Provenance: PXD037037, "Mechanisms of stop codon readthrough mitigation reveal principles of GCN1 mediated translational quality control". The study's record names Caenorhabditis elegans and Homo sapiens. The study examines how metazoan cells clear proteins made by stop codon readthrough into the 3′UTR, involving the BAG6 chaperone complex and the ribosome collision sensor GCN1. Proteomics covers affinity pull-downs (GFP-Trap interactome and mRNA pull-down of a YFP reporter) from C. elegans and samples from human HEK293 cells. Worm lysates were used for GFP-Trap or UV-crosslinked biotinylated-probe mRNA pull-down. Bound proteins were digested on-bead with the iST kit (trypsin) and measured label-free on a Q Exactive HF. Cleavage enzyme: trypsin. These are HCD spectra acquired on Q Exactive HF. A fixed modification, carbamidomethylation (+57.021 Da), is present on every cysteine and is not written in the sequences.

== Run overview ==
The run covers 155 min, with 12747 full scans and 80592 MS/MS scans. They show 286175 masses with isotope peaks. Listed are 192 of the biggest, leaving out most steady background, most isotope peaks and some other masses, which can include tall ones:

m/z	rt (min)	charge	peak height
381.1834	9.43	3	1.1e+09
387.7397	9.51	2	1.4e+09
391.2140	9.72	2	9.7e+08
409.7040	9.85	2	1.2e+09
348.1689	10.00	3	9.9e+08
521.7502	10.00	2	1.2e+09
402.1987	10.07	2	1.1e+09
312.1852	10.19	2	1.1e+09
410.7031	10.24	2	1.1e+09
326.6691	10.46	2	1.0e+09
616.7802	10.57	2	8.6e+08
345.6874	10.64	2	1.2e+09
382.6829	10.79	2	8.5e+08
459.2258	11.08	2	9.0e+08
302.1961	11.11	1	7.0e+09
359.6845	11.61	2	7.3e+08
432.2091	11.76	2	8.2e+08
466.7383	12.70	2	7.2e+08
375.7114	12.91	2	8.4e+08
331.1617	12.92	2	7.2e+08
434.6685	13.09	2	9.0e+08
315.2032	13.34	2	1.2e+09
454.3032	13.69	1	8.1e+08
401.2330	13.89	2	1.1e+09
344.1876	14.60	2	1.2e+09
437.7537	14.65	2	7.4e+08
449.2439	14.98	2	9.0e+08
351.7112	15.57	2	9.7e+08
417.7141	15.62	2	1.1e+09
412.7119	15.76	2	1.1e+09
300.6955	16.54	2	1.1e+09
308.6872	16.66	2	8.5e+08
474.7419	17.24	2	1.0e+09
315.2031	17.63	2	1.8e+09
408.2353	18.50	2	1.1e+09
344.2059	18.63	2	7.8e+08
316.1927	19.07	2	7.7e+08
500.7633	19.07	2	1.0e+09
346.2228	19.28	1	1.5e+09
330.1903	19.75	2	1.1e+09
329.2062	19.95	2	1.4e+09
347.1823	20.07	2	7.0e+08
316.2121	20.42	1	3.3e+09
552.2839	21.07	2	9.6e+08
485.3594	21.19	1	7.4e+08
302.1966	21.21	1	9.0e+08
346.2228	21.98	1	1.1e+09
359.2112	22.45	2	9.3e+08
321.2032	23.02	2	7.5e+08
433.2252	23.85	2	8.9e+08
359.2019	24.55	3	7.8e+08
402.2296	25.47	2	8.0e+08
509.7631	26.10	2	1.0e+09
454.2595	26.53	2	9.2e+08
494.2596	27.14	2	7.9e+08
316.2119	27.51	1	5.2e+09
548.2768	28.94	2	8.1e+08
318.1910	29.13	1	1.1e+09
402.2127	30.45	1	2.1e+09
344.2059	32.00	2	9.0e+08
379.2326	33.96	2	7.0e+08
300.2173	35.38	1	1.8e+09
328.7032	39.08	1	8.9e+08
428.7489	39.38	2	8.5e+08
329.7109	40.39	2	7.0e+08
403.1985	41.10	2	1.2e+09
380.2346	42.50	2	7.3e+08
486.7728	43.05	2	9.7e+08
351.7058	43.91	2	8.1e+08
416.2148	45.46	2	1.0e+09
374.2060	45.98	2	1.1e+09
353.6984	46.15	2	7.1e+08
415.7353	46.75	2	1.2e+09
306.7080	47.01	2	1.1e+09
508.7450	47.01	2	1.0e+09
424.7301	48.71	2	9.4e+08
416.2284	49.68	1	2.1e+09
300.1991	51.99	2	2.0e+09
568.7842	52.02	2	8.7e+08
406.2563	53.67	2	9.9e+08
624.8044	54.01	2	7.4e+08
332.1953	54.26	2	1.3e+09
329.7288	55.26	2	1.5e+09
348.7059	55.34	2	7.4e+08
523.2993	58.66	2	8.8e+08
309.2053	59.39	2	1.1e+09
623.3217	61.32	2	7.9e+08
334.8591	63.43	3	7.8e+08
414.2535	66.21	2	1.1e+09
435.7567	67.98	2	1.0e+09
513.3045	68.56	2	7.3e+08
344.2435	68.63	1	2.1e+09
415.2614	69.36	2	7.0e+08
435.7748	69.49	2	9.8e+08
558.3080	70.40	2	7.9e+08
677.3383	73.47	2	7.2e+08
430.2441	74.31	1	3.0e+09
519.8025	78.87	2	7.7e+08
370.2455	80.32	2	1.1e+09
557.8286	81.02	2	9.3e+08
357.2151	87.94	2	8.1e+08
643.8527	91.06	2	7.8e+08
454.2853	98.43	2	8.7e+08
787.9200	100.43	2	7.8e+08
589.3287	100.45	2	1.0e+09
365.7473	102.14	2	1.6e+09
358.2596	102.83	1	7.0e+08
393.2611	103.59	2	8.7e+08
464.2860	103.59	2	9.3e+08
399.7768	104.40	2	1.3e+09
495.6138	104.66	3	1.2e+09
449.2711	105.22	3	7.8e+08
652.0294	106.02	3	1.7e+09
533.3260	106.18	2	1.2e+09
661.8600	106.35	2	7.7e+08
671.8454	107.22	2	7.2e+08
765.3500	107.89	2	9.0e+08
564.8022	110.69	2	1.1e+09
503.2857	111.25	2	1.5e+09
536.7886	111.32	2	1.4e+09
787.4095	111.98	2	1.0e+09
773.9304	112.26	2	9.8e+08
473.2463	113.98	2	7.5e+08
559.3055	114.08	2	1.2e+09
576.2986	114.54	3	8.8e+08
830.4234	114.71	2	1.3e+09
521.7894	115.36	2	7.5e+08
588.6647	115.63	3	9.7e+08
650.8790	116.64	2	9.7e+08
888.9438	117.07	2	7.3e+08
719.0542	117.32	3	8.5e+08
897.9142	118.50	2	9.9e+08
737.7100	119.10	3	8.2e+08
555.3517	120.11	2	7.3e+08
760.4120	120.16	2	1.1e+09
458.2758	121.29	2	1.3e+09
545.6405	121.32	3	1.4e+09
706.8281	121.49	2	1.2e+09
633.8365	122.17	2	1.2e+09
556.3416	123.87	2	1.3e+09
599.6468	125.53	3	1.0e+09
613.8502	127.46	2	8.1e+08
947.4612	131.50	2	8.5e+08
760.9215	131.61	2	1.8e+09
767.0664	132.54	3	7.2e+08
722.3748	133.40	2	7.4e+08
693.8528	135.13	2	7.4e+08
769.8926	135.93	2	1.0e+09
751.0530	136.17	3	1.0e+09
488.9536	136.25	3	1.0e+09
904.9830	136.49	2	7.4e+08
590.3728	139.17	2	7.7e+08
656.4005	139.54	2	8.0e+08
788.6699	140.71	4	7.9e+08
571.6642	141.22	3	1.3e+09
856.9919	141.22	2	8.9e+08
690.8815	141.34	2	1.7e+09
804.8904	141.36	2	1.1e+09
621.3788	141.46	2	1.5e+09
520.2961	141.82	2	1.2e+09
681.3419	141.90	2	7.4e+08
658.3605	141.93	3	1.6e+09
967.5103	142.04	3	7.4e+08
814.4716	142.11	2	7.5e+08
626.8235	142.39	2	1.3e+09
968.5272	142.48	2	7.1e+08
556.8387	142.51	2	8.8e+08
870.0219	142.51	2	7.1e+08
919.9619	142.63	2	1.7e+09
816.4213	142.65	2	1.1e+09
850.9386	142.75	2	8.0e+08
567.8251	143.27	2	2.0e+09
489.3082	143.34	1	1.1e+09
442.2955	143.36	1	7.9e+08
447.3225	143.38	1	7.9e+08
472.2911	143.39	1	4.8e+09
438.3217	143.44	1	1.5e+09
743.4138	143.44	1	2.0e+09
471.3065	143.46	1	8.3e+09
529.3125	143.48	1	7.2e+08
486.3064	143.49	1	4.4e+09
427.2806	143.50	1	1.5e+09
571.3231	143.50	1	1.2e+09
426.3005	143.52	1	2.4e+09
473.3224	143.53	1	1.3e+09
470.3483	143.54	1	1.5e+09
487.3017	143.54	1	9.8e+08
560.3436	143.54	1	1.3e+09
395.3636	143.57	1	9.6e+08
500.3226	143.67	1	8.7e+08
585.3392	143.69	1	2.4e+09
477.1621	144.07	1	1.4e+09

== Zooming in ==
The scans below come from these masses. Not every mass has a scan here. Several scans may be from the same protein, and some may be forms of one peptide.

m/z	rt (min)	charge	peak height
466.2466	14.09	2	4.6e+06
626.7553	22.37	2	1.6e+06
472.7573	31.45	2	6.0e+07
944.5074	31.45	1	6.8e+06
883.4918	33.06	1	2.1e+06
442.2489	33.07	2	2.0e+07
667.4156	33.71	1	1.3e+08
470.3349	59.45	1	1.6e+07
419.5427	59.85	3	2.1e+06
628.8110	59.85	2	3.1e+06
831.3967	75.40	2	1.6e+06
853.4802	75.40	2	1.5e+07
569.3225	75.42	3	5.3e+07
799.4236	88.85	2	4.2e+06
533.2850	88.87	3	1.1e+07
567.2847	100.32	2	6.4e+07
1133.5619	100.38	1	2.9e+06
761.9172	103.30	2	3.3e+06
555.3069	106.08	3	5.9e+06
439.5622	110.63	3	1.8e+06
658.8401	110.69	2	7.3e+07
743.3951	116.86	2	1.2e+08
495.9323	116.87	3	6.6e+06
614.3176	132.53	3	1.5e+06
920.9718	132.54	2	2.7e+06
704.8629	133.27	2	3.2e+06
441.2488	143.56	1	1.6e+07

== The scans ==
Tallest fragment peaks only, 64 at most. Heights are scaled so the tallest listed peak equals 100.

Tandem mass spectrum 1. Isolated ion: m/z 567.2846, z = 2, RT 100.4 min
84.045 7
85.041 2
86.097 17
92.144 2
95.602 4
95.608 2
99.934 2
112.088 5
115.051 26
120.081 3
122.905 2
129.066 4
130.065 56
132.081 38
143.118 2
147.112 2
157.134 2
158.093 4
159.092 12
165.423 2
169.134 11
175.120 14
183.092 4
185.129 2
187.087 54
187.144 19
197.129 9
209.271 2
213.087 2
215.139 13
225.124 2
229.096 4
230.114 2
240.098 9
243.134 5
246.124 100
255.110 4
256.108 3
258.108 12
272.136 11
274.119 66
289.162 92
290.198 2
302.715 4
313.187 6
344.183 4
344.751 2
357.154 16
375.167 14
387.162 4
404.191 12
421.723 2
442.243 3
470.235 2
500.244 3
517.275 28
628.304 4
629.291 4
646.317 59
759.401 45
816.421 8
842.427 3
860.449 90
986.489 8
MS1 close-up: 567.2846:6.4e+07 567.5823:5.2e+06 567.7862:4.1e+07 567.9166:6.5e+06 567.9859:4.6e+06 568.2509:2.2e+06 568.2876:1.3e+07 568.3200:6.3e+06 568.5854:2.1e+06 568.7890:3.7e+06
Assigned peaks: 175.120 = y1, 289.162 = y2, 404.191 = y3, 517.275 = y4, 646.317 = y5, 759.401 = y6, 860.449 = y7, 274.119 = b2, 375.167 = b3, 158.093 = y1-NH3, 272.136 = y2-NH3, 387.162 = y3-NH3, 500.244 = y4-NH3, 628.304 = y5-H2O, 629.291 = y5-NH3, 421.723 = y7-H2O²⁺, 256.108 = b2-H2O, 357.154 = b3-H2O, 470.235 = b4-H2O, 246.124 = a2, 187.144 = int. TI-CO, 197.129 = int. TI-H2O, 215.139 = int. TI, 225.124 = int. IE-H2O, 243.134 = int. IE, 344.183 = int. TIE, 84.045 = imm E-H2O, 86.097 = imm L/I, 112.088 = imm R-NH3, 159.092 = imm W
Putative peptide: SWTIELDNR
Match probability: 0.99
Not ruled out: -
Source protein: NADH dehydrogenase [ubiquinone] iron-sulfur protein 4, mitochondrial (lpd-5, Q9N4L8)

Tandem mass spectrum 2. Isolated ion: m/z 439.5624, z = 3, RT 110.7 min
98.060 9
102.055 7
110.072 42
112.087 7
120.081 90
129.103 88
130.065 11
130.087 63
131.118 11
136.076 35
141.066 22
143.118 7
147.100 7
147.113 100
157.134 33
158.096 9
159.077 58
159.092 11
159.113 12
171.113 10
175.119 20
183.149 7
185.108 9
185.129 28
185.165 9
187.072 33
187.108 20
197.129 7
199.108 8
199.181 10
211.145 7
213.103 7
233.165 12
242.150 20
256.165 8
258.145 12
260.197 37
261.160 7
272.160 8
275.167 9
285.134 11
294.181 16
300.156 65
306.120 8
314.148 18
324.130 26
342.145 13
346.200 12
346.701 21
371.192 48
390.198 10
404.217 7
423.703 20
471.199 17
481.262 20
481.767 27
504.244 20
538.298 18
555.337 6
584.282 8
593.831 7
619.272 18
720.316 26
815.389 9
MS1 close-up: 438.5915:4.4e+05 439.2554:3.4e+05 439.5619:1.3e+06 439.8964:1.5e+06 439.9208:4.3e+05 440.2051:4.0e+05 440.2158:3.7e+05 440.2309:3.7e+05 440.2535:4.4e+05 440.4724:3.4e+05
Assigned peaks: 147.113 = y1, 390.198 = y3, 504.244 = y4, 619.272 = y5, 720.316 = y6, 187.072 = b2, 300.156 = b3, 371.192 = b4, 129.103 = y1-H2O, 130.087 = y1-NH3, 258.145 = y2-H2O, 815.389 = y7-H2O, 159.077 = a2, 272.160 = a3, 256.165 = int. ALA, 102.055 = imm E
Putative peptide: DALALLTDNNEK
Match probability: 0.99
Not ruled out: -
Source protein: Ribosome-binding protein 1 (tcc-1, Q9GRZ9)

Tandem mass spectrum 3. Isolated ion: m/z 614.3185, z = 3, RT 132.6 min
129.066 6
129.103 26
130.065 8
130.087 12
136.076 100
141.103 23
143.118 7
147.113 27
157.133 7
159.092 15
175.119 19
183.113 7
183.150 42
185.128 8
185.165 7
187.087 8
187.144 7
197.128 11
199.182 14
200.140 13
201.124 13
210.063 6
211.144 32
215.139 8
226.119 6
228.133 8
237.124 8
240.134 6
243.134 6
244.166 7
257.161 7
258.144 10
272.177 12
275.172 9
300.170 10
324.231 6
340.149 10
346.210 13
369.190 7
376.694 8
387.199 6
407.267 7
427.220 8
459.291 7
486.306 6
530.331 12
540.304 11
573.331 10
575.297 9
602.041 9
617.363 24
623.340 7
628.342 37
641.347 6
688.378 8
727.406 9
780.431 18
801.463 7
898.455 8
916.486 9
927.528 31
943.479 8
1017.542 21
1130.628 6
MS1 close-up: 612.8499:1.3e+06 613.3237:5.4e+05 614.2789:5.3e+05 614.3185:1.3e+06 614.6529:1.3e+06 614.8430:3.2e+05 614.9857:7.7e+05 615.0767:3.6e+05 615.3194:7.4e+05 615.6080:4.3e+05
Assigned peaks: 147.113 = y1, 275.172 = y2, 346.210 = y3, 459.291 = y4, 530.331 = y5, 617.363 = y6, 780.431 = y7, 211.144 = b2, 324.231 = b3, 540.304 = b5, 641.347 = b6, 898.455 = b8, 129.103 = y1-H2O, 130.087 = y1-NH3, 257.161 = y2-H2O, 258.144 = y2-NH3, 407.267 = b4-H2O, 623.340 = b6-H2O, 183.150 = a2, 157.133 = int. AL-CO, 185.128 = int. AL, 187.144 = int. LT-CO, 197.128 = int. LT-H2O, 215.139 = int. LT, 136.076 = imm Y
Putative peptide: PLLTDTEQYYSALAQK
Match probability: 0.99
Not ruled out: -
Source protein: Cullin-2 (cul-2, Q17390)

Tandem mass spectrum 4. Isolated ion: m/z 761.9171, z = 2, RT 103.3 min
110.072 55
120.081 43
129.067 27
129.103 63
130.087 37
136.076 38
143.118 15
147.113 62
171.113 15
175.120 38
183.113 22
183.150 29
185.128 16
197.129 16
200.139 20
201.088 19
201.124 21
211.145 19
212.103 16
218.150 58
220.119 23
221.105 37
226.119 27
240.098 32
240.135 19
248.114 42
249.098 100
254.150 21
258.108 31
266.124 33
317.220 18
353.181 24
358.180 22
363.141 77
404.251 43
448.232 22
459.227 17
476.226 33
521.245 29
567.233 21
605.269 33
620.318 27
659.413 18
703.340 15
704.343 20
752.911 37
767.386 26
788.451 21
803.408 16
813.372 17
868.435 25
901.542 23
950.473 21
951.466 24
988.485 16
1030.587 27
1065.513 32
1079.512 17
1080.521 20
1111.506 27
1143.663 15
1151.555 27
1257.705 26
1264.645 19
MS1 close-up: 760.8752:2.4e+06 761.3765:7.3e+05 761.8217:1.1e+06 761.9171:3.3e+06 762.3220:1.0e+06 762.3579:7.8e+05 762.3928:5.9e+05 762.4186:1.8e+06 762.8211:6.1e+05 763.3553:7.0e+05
Assigned peaks: 147.113 = y1, 218.150 = y2, 317.220 = y3, 404.251 = y4, 659.413 = y7, 788.451 = y8, 901.542 = y9, 1030.587 = y10, 1143.663 = y11, 1257.705 = y12, 266.124 = b2, 129.103 = y1-H2O, 130.087 = y1-NH3, 200.139 = y2-H2O, 201.124 = y2-NH3, 248.114 = b2-H2O, 249.098 = b2-NH3, 363.141 = b3-NH3, 476.226 = b4-NH3, 605.269 = b5-NH3, 459.227 = b8-H2O²⁺, 988.485 = b9-H2O, 752.911 = precursor-H2O²⁺, 143.118 = int. VA-CO, 171.113 = int. VA, 185.128 = int. AL, 201.088 = int. EA, 110.072 = imm H
Putative peptide: QHNLELEAALSVAK
Match probability: 0.99
Not ruled out: -
Source protein: Ribosome-binding protein 1 (tcc-1, Q9GRZ9)

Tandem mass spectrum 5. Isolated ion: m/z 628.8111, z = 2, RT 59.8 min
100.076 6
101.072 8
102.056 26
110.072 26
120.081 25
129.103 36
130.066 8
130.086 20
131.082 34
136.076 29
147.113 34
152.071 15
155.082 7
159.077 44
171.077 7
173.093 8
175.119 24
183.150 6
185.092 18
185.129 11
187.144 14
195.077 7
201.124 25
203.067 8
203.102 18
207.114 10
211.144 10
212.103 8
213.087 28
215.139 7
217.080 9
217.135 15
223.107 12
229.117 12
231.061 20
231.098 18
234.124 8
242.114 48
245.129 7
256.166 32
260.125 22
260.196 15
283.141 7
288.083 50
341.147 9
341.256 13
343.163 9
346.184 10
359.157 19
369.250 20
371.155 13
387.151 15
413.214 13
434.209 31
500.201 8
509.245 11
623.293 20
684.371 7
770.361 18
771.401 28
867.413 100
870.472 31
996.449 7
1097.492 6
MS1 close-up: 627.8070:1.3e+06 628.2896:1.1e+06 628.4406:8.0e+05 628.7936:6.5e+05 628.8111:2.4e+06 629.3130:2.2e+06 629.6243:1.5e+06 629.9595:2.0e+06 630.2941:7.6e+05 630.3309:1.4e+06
Assigned peaks: 147.113 = y1, 413.214 = y3, 684.371 = y6, 771.401 = y7, 870.472 = y8, 231.061 = b2, 288.083 = b3, 387.151 = b4, 129.103 = y1-H2O, 130.086 = y1-NH3, 203.067 = a2, 359.157 = a4, 256.166 = int. GVV, 102.056 = imm E, 110.072 = imm H
Putative peptide: DDGVVSSLAHEK
Match probability: 0.99
Not ruled out: -
Source protein: THO complex subunit 2 (CELE_T21B10.3, Q22624)

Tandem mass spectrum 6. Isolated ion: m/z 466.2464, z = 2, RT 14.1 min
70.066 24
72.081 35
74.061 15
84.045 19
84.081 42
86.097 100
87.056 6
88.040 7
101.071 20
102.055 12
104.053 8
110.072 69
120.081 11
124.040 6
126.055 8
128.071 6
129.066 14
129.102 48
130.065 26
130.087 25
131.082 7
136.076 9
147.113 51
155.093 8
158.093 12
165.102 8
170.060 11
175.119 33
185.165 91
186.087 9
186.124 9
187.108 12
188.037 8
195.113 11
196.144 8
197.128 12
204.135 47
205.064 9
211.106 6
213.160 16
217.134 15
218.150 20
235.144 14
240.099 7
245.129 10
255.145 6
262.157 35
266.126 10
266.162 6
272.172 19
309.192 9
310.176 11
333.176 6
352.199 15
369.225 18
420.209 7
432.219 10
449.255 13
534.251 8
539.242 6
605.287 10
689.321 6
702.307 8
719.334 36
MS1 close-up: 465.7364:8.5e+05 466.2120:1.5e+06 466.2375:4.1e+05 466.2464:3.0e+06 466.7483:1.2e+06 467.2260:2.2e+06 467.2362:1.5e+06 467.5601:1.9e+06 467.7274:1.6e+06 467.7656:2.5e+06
Assigned peaks: 147.113 = y1, 218.150 = y2, 333.176 = y3, 420.209 = y4, 534.251 = y5, 605.287 = y6, 719.334 = y7, 213.160 = b2, 129.102 = y1-H2O, 130.087 = y1-NH3, 702.307 = y7-NH3, 309.192 = b3-H2O, 310.176 = b3-NH3, 185.165 = a2, 72.081 = imm V, 84.081 = imm K-NH3, 86.097 = imm L/I, 87.056 = imm N, 88.040 = imm D
Putative peptide: LVNANSDAK
Match probability: 0.99
Not ruled out: -
Source protein: Proteasome component Ecm29 N-terminal domain-containing protein (ecps-1, Q18983)

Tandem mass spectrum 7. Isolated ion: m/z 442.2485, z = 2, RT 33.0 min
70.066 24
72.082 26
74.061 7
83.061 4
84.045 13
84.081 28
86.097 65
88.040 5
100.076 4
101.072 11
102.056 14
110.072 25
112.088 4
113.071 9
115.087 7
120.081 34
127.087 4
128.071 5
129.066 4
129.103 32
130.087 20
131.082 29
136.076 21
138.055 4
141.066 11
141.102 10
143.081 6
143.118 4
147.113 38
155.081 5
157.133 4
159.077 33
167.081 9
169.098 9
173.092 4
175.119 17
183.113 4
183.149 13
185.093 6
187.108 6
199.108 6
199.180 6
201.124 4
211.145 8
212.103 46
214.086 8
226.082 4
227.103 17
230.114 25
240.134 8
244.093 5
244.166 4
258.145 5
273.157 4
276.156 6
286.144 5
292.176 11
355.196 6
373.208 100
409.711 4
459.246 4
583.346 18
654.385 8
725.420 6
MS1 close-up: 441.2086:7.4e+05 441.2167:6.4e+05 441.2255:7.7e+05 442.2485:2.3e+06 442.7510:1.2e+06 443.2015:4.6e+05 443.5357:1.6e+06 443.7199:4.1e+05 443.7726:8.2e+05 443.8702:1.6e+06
Assigned peaks: 147.113 = y1, 276.156 = y2, 373.208 = y3, 583.346 = y5, 292.176 = y5²⁺, 654.385 = y6, 725.420 = y7, 159.077 = b2, 230.114 = b3, 129.103 = y1-H2O, 130.087 = y1-NH3, 258.145 = y2-H2O, 355.196 = y3-H2O, 141.066 = b2-H2O, 212.103 = b3-H2O, 131.082 = a2, 115.087 = int. AA-CO, 141.102 = int. AP-CO, 143.081 = int. AA, 169.098 = int. AP, 183.149 = int. PI-CO, 199.108 = int. PE-CO, 211.145 = int. PI, 227.103 = int. PE, 240.134 = int. AAP, 70.066 = imm P, 84.045 = imm E-H2O, 84.081 = imm K-NH3, 86.097 = imm L/I, 102.056 = imm E
Putative peptide: ASAAPIPEK
Match probability: 0.99
Not ruled out: -
Source protein: Ribosome-binding protein 1 (tcc-1, Q9GRZ9)

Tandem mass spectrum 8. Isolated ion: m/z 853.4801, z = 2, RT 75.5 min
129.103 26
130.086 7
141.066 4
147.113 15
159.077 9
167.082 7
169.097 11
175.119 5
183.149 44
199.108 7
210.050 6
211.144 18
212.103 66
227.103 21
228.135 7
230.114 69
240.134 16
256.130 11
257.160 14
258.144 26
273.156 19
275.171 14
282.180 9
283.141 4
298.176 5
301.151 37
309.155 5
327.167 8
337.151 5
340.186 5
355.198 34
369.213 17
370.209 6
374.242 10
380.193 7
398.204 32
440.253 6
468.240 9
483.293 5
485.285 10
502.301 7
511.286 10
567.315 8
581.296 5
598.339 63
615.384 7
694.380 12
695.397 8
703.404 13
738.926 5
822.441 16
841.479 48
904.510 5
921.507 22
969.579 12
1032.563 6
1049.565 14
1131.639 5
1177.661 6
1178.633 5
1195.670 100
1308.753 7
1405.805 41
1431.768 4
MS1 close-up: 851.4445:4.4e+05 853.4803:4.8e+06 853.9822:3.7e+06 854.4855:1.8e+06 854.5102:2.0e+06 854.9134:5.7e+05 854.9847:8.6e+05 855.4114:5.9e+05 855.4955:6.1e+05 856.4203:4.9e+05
Compared with scan 7, the neutral mass is about 822.46 Da heavier. Shared peaks include that scan's b2, b3 and y1. Moved by the same mass, divided by the ion's charge: that scan's y3 to 1195.670 (y10 here), y5 to 1405.805 (y12 here), y5²⁺ to 703.404 (y12²⁺ here).
Assigned peaks: 147.113 = y1, 275.171 = y2, 374.242 = y3, 502.301 = y4, 615.384 = y5, 841.479 = y7, 969.579 = y8, 485.285 = y8²⁺, 1195.670 = y10, 598.339 = y10²⁺, 1308.753 = y11, 1405.805 = y12, 703.404 = y12²⁺, 738.926 = y13²⁺, 159.077 = b2, 230.114 = b3, 301.151 = b4, 398.204 = b5, 511.286 = b6, 129.103 = y1-H2O, 130.086 = y1-NH3, 257.160 = y2-H2O, 258.144 = y2-NH3, 1177.661 = y10-H2O, 1178.633 = y10-NH3, 141.066 = b2-H2O, 212.103 = b3-H2O, 283.141 = b4-H2O, 380.193 = b5-H2O, 273.156 = a4, 370.209 = a5, 483.293 = a6, 169.097 = int. AP, 183.149 = int. PI-CO, 199.108 = int. PE-CO, 211.144 = int. PI, 227.103 = int. PE, 228.135 = int. QV, 240.134 = int. AAP, 282.180 = int. API, 327.167 = int. SAAP, 340.186 = int. IPE, 355.198 = int. PEK, 567.315 = int. PEIQV, 581.296 = int. PEKPE, 694.380 = int. PEKPEI
Putative peptide: ASAAPIPEKPEIQVQK
Match probability: 0.99
Not ruled out: -
Source protein: Ribosome-binding protein 1 (tcc-1, Q9GRZ9)

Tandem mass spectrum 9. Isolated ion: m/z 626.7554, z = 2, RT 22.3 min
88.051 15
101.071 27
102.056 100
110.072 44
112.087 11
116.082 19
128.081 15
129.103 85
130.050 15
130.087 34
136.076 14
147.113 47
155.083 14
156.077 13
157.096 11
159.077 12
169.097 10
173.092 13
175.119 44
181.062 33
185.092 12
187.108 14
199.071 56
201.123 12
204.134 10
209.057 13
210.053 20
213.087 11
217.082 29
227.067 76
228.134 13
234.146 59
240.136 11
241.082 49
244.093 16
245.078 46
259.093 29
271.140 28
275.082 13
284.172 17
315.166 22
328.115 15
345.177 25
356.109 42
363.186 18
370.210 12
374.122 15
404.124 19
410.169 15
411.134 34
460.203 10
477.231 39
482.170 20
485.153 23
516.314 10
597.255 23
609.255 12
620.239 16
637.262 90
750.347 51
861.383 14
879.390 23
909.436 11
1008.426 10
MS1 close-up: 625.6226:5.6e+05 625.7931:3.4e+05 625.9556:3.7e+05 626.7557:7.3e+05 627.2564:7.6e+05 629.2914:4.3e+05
Assigned peaks: 147.113 = y1, 234.146 = y2, 363.186 = y3, 477.231 = y4, 637.262 = y5, 750.347 = y6, 879.390 = y7, 1008.426 = y8, 245.078 = b2, 374.122 = b3, 129.103 = y1-H2O, 130.087 = y1-NH3, 345.177 = y3-H2O, 460.203 = y4-NH3, 620.239 = y5-NH3, 861.383 = y7-H2O, 227.067 = b2-H2O, 356.109 = b3-H2O, 485.153 = b4-H2O, 102.056 = a1, 217.082 = a2, 241.082 = int. EE-H2O, 244.093 = int. NE, 259.093 = int. EE, 275.082 = int. CN, 404.124 = int. CNE
Putative peptide: EDEELCNESK
Match probability: 0.99
Not ruled out: -
Source protein: NTF2-related export protein (nxt-1, Q9U757)

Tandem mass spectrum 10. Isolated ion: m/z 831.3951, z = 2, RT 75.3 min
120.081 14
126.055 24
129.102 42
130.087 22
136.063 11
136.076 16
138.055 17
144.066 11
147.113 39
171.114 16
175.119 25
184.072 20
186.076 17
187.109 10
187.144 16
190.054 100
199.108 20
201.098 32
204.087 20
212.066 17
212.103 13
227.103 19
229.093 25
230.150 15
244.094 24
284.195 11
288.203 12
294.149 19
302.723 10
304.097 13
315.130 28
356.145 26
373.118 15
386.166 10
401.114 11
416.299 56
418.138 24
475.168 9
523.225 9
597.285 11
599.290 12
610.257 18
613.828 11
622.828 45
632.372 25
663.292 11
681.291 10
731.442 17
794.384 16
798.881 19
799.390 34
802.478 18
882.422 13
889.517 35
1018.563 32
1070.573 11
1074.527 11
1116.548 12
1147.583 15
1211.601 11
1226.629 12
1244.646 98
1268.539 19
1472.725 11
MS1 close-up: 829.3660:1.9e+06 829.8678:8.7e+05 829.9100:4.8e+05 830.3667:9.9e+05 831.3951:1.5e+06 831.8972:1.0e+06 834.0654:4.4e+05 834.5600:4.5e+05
Assigned peaks: 147.113 = y1, 416.299 = y3, 632.372 = y5, 731.442 = y6, 802.478 = y7, 889.517 = y8, 1018.563 = y9, 1147.583 = y10, 1244.646 = y11, 622.828 = y11²⁺, 1472.725 = y13, 190.054 = b1, 304.097 = b2, 418.138 = b3, 129.102 = y1-H2O, 130.087 = y1-NH3, 1226.629 = y11-H2O, 613.828 = y11-H2O²⁺, 401.114 = b3-NH3, 799.390 = precursor-CH4SO²⁺, 171.114 = int. AV, 199.108 = int. PE-CO, 201.098 = int. NN-CO, 212.103 = int. NP, 227.103 = int. PE, 229.093 = int. NN, 356.145 = int. PEE
Putative peptide: (ac)-M(ox)NNPEESAVTDLRK
Match probability: 0.99
Not ruled out: -
Source protein: THO complex subunit 2 (CELE_T21B10.3, Q22624)

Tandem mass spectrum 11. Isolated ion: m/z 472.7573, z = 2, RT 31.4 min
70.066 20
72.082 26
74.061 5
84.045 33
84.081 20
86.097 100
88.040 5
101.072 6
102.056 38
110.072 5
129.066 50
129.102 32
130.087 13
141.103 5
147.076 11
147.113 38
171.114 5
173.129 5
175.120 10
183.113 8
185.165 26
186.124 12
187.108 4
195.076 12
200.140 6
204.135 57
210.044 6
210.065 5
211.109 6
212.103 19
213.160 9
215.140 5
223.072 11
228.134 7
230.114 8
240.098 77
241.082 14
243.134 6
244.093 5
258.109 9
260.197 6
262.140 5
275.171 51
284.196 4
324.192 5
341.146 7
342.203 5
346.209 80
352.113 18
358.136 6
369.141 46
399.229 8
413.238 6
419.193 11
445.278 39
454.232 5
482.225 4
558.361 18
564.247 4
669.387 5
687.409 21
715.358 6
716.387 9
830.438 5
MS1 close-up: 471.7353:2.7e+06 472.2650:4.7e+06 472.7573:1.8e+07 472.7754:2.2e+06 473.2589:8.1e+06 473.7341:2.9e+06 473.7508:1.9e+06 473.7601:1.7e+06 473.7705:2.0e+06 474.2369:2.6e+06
Assigned peaks: 147.113 = y1, 204.135 = y2, 275.171 = y3, 346.209 = y4, 445.278 = y5, 558.361 = y6, 687.409 = y7, 258.109 = b2, 129.102 = y1-H2O, 130.087 = y1-NH3, 186.124 = y2-H2O, 187.108 = y2-NH3, 399.229 = y8-H2O²⁺, 240.098 = b2-H2O, 241.082 = b2-NH3, 369.141 = b3-H2O, 482.225 = b4-H2O, 102.056 = a1, 230.114 = a2, 129.066 = int. AG, 171.114 = int. VA, 185.165 = int. LV-CO, 213.160 = int. LV, 215.140 = int. EL-CO, 243.134 = int. EL, 284.196 = int. LVA, 324.192 = int. ELV-H2O, 342.203 = int. ELV, 413.238 = int. ELVA, 72.082 = imm V, 84.045 = imm E-H2O, 84.081 = imm K-NH3, 86.097 = imm L/I, 101.072 = imm Q
Putative peptide: EQELVAAGK
Match probability: 0.99
Not ruled out: -
Source protein: Ribosome-binding protein 1 (tcc-1, Q9GRZ9)

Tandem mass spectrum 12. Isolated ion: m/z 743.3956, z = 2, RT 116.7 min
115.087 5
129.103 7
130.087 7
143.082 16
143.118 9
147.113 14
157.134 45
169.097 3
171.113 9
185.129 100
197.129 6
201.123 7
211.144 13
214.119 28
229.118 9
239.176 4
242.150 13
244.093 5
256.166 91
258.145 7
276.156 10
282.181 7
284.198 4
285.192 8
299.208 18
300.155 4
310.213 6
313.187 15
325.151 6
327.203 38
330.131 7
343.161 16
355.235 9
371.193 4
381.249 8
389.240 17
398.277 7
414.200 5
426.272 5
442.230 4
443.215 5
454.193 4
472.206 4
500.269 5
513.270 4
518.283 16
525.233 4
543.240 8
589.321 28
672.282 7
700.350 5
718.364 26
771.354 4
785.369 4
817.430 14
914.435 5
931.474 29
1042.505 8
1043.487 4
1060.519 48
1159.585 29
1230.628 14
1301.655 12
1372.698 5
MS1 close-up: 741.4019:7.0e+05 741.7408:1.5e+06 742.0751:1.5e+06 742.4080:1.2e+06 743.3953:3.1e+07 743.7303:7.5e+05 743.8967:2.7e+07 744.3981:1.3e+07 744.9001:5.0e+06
Assigned peaks: 147.113 = y1, 276.156 = y2, 389.240 = y3, 518.283 = y4, 589.321 = y5, 718.364 = y6, 817.430 = y7, 931.474 = y8, 1060.519 = y9, 1159.585 = y10, 1230.628 = y11, 1301.655 = y12, 1372.698 = y13, 185.129 = b2, 256.166 = b3, 327.203 = b4, 426.272 = b5, 129.103 = y1-H2O, 130.087 = y1-NH3, 258.145 = y2-H2O, 500.269 = y4-H2O, 700.350 = y6-H2O, 1042.505 = y9-H2O, 1043.487 = y9-NH3, 157.134 = a2, 299.208 = a4, 398.277 = a5, 115.087 = int. AA-CO, 143.082 = int. AA, 143.118 = int. AV-CO, 171.113 = int. AV, 201.123 = int. VE-CO, 214.119 = int. NV, 229.118 = int. VE, 242.150 = int. AAV, 244.093 = int. EN, 300.155 = int. AVE, 313.187 = int. AAAV, 325.151 = int. VEN-H2O, 330.131 = int. EAE, 343.161 = int. VEN, 371.193 = int. AAVE, 414.200 = int. AVEN, 442.230 = int. VENV, 443.215 = int. EAEL, 472.206 = int. ENVE
Putative peptide: LAAAVENVEAELEK
Match probability: 0.99
Not ruled out: -
Source protein: Ribosome-binding protein 1 (tcc-1, Q9GRZ9)

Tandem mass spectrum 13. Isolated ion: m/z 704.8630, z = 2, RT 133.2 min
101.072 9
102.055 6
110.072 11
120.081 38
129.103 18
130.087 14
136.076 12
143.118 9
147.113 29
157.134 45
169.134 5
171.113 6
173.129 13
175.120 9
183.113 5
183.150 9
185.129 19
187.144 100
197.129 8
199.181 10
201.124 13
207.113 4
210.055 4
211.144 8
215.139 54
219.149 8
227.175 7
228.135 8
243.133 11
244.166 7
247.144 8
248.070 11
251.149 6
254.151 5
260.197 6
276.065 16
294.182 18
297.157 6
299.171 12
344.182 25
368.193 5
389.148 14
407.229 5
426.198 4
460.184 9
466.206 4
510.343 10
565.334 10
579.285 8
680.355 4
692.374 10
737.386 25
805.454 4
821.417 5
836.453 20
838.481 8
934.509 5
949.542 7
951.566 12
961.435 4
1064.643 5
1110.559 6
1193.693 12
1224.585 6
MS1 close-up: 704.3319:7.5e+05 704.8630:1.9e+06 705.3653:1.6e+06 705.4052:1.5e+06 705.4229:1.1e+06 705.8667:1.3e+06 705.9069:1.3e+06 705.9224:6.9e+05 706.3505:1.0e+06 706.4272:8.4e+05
Assigned peaks: 147.113 = y1, 294.182 = y2, 565.334 = y5, 680.355 = y6, 737.386 = y7, 836.453 = y8, 949.542 = y9, 1224.585 = y11, 185.129 = b2, 460.184 = b4, 129.103 = y1-H2O, 130.087 = y1-NH3, 157.134 = a2, 389.148 = int. IN(deam)C, 120.081 = imm F
Putative peptide: AIN(deam)CLVGDGTIFK
Match probability: 0.98
Not ruled out: -
Source protein: Thioredoxin domain-containing protein (erp-44.1, Q304D5)

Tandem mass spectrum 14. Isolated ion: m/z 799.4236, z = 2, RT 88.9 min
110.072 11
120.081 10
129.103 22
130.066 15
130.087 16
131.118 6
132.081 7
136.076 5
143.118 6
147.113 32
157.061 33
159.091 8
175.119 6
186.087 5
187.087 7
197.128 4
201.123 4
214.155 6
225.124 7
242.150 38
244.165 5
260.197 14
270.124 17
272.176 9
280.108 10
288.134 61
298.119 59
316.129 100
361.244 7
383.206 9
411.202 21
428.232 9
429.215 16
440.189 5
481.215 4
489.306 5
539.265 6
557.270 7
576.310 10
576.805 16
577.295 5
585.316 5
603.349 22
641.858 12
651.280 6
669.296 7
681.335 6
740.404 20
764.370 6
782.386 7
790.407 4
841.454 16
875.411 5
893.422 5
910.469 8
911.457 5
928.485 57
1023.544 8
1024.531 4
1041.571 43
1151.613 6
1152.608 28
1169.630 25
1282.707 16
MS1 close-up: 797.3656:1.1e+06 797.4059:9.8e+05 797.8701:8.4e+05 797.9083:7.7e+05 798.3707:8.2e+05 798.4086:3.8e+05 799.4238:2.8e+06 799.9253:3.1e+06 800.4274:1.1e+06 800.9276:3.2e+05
Assigned peaks: 147.113 = y1, 260.197 = y2, 361.244 = y3, 489.306 = y4, 603.349 = y5, 740.404 = y6, 841.454 = y7, 928.485 = y8, 1041.571 = y9, 1169.630 = y10, 585.316 = y10²⁺, 1282.707 = y11, 641.858 = y11²⁺, 316.129 = b2, 429.215 = b3, 557.270 = b4, 129.103 = y1-H2O, 130.087 = y1-NH3, 910.469 = y8-H2O, 911.457 = y8-NH3, 1024.531 = y9-NH3, 1151.613 = y10-H2O, 1152.608 = y10-NH3, 576.310 = y10-H2O²⁺, 576.805 = y10-NH3²⁺, 298.119 = b2-H2O, 411.202 = b3-H2O, 539.265 = b4-H2O, 288.134 = a2, 790.407 = precursor-H2O²⁺, 201.123 = int. LS, 214.155 = int. IQ-CO, 242.150 = int. IQ, 428.232 = int. WIQ, 440.189 = int. STHN, 481.215 = int. THNQ, 110.072 = imm H, 159.091 = imm W
Putative peptide: EWIQLSTHNQTLK
Match probability: 0.99
Not ruled out: -
Source protein: Ribosome-binding protein 1 (tcc-1, Q9GRZ9)

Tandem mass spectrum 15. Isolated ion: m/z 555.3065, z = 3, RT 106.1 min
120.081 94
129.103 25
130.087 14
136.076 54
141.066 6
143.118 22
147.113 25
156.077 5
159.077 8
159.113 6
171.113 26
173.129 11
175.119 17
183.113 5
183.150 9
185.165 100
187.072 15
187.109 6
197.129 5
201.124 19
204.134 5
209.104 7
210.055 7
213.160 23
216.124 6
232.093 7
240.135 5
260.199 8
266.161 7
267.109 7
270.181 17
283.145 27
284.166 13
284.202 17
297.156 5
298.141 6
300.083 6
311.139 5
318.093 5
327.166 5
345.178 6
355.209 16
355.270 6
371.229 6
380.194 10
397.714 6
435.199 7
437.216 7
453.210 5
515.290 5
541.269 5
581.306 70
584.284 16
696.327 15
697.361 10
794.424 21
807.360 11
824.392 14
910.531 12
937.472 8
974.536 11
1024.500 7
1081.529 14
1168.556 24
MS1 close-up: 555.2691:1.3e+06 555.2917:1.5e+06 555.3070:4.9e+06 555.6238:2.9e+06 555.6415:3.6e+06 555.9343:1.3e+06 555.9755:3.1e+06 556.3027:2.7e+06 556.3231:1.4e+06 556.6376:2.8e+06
Assigned peaks: 147.113 = y1, 355.209 = y3, 581.306 = y5, 696.327 = y6, 824.392 = y7, 937.472 = y8, 1024.500 = y9, 1081.529 = y10, 541.269 = y10²⁺, 1168.556 = y11, 213.160 = b2, 270.181 = b3, 129.103 = y1-H2O, 130.087 = y1-NH3, 266.161 = y2-H2O, 807.360 = y7-NH3, 185.165 = a2, 232.093 = int. SGS, 298.141 = int. PEA, 345.178 = int. LSGS, 371.229 = int. GLLS, 435.199 = int. PEAH
Putative peptide: VIGLLSGSLQDPEAHK
Match probability: 0.99
Not ruled out: -
Source protein: Proteasome component Ecm29 N-terminal domain-containing protein (ecps-1, Q18983)

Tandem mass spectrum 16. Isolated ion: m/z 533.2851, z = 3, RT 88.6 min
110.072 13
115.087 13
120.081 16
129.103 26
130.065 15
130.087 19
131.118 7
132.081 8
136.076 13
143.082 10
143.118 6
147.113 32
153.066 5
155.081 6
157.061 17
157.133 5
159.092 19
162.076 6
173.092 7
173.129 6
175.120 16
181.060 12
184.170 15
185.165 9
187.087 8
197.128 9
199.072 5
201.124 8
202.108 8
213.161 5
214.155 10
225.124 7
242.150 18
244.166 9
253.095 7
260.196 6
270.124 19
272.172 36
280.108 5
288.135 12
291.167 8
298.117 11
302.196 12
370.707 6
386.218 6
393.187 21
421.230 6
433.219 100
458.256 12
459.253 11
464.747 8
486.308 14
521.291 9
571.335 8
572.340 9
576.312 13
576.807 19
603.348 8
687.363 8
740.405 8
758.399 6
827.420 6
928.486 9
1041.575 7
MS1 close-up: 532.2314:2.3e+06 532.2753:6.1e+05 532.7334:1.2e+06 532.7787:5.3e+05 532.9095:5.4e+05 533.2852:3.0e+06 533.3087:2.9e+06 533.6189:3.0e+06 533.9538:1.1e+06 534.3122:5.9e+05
The same neutral mass as scan 14, in a different charge state and at about the same time. The peaks in common include scan 14's y1, y2, y5, y6, y8 and y9.
Assigned peaks: 147.113 = y1, 260.196 = y2, 603.348 = y5, 740.405 = y6, 370.707 = y6²⁺, 421.230 = y7²⁺, 928.486 = y8, 464.747 = y8²⁺, 1041.575 = y9, 521.291 = y9²⁺, 129.103 = y1-H2O, 130.087 = y1-NH3, 576.312 = y10-H2O²⁺, 576.807 = y10-NH3²⁺, 298.117 = b2-H2O, 288.135 = a2, 110.072 = imm H, 159.092 = imm W
Putative peptide: EWIQLSTHNQTLK
Match probability: 0.99
Not ruled out: -
Source protein: Ribosome-binding protein 1 (tcc-1, Q9GRZ9)

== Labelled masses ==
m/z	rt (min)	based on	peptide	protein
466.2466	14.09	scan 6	LVNANSDAK	ecps-1
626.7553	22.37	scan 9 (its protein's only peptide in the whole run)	EDEELCNESK	nxt-1 (rests on one peptide)
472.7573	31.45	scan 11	EQELVAAGK	tcc-1
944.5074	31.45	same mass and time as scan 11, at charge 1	EQELVAAGK	tcc-1
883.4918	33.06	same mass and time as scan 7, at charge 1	ASAAPIPEK	tcc-1
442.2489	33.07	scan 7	ASAAPIPEK	tcc-1
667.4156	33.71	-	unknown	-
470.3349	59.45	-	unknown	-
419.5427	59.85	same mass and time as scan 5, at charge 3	DDGVVSSLAHEK	THO complex subunit 2 (Q22624)
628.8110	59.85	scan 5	DDGVVSSLAHEK	THO complex subunit 2 (Q22624)
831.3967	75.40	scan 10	(ac)-M(ox)NNPEESAVTDLRK	THO complex subunit 2 (Q22624)
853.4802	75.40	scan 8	ASAAPIPEKPEIQVQK	tcc-1
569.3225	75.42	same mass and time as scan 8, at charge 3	ASAAPIPEKPEIQVQK	tcc-1
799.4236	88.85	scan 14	EWIQLSTHNQTLK	tcc-1
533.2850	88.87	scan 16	EWIQLSTHNQTLK	tcc-1
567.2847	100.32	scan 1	SWTIELDNR	lpd-5
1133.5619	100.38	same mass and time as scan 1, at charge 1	SWTIELDNR	lpd-5
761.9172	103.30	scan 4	QHNLELEAALSVAK	tcc-1
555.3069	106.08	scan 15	VIGLLSGSLQDPEAHK	ecps-1
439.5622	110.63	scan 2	DALALLTDNNEK	tcc-1
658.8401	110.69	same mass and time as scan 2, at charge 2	DALALLTDNNEK	tcc-1
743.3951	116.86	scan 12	LAAAVENVEAELEK	tcc-1
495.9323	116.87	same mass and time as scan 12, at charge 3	LAAAVENVEAELEK	tcc-1
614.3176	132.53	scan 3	PLLTDTEQYYSALAQK	cul-2
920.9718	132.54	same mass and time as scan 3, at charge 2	PLLTDTEQYYSALAQK	cul-2
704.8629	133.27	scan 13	AIN(deam)CLVGDGTIFK	erp-44.1
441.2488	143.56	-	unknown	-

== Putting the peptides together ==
- Scans 2, 4, 7, 8, 11, 12, 14 and 16: 7 peptides of Ribosome-binding protein 1 (tcc-1, Q9GRZ9). These scans cover residues 45-56, 104-119, 261-269, 341-354 and 358-384 of its 676 residues.
- Scans 5 and 10: 2 peptides of THO complex subunit 2 (CELE_T21B10.3, Q22624). These scans cover residues 1-14 and 177-188 of its 1184 residues.
- Scans 6 and 15: 2 peptides of Proteasome component Ecm29 N-terminal domain-containing protein (ecps-1, Q18983). These scans cover residues 32-40 and 827-842 of its 1810 residues.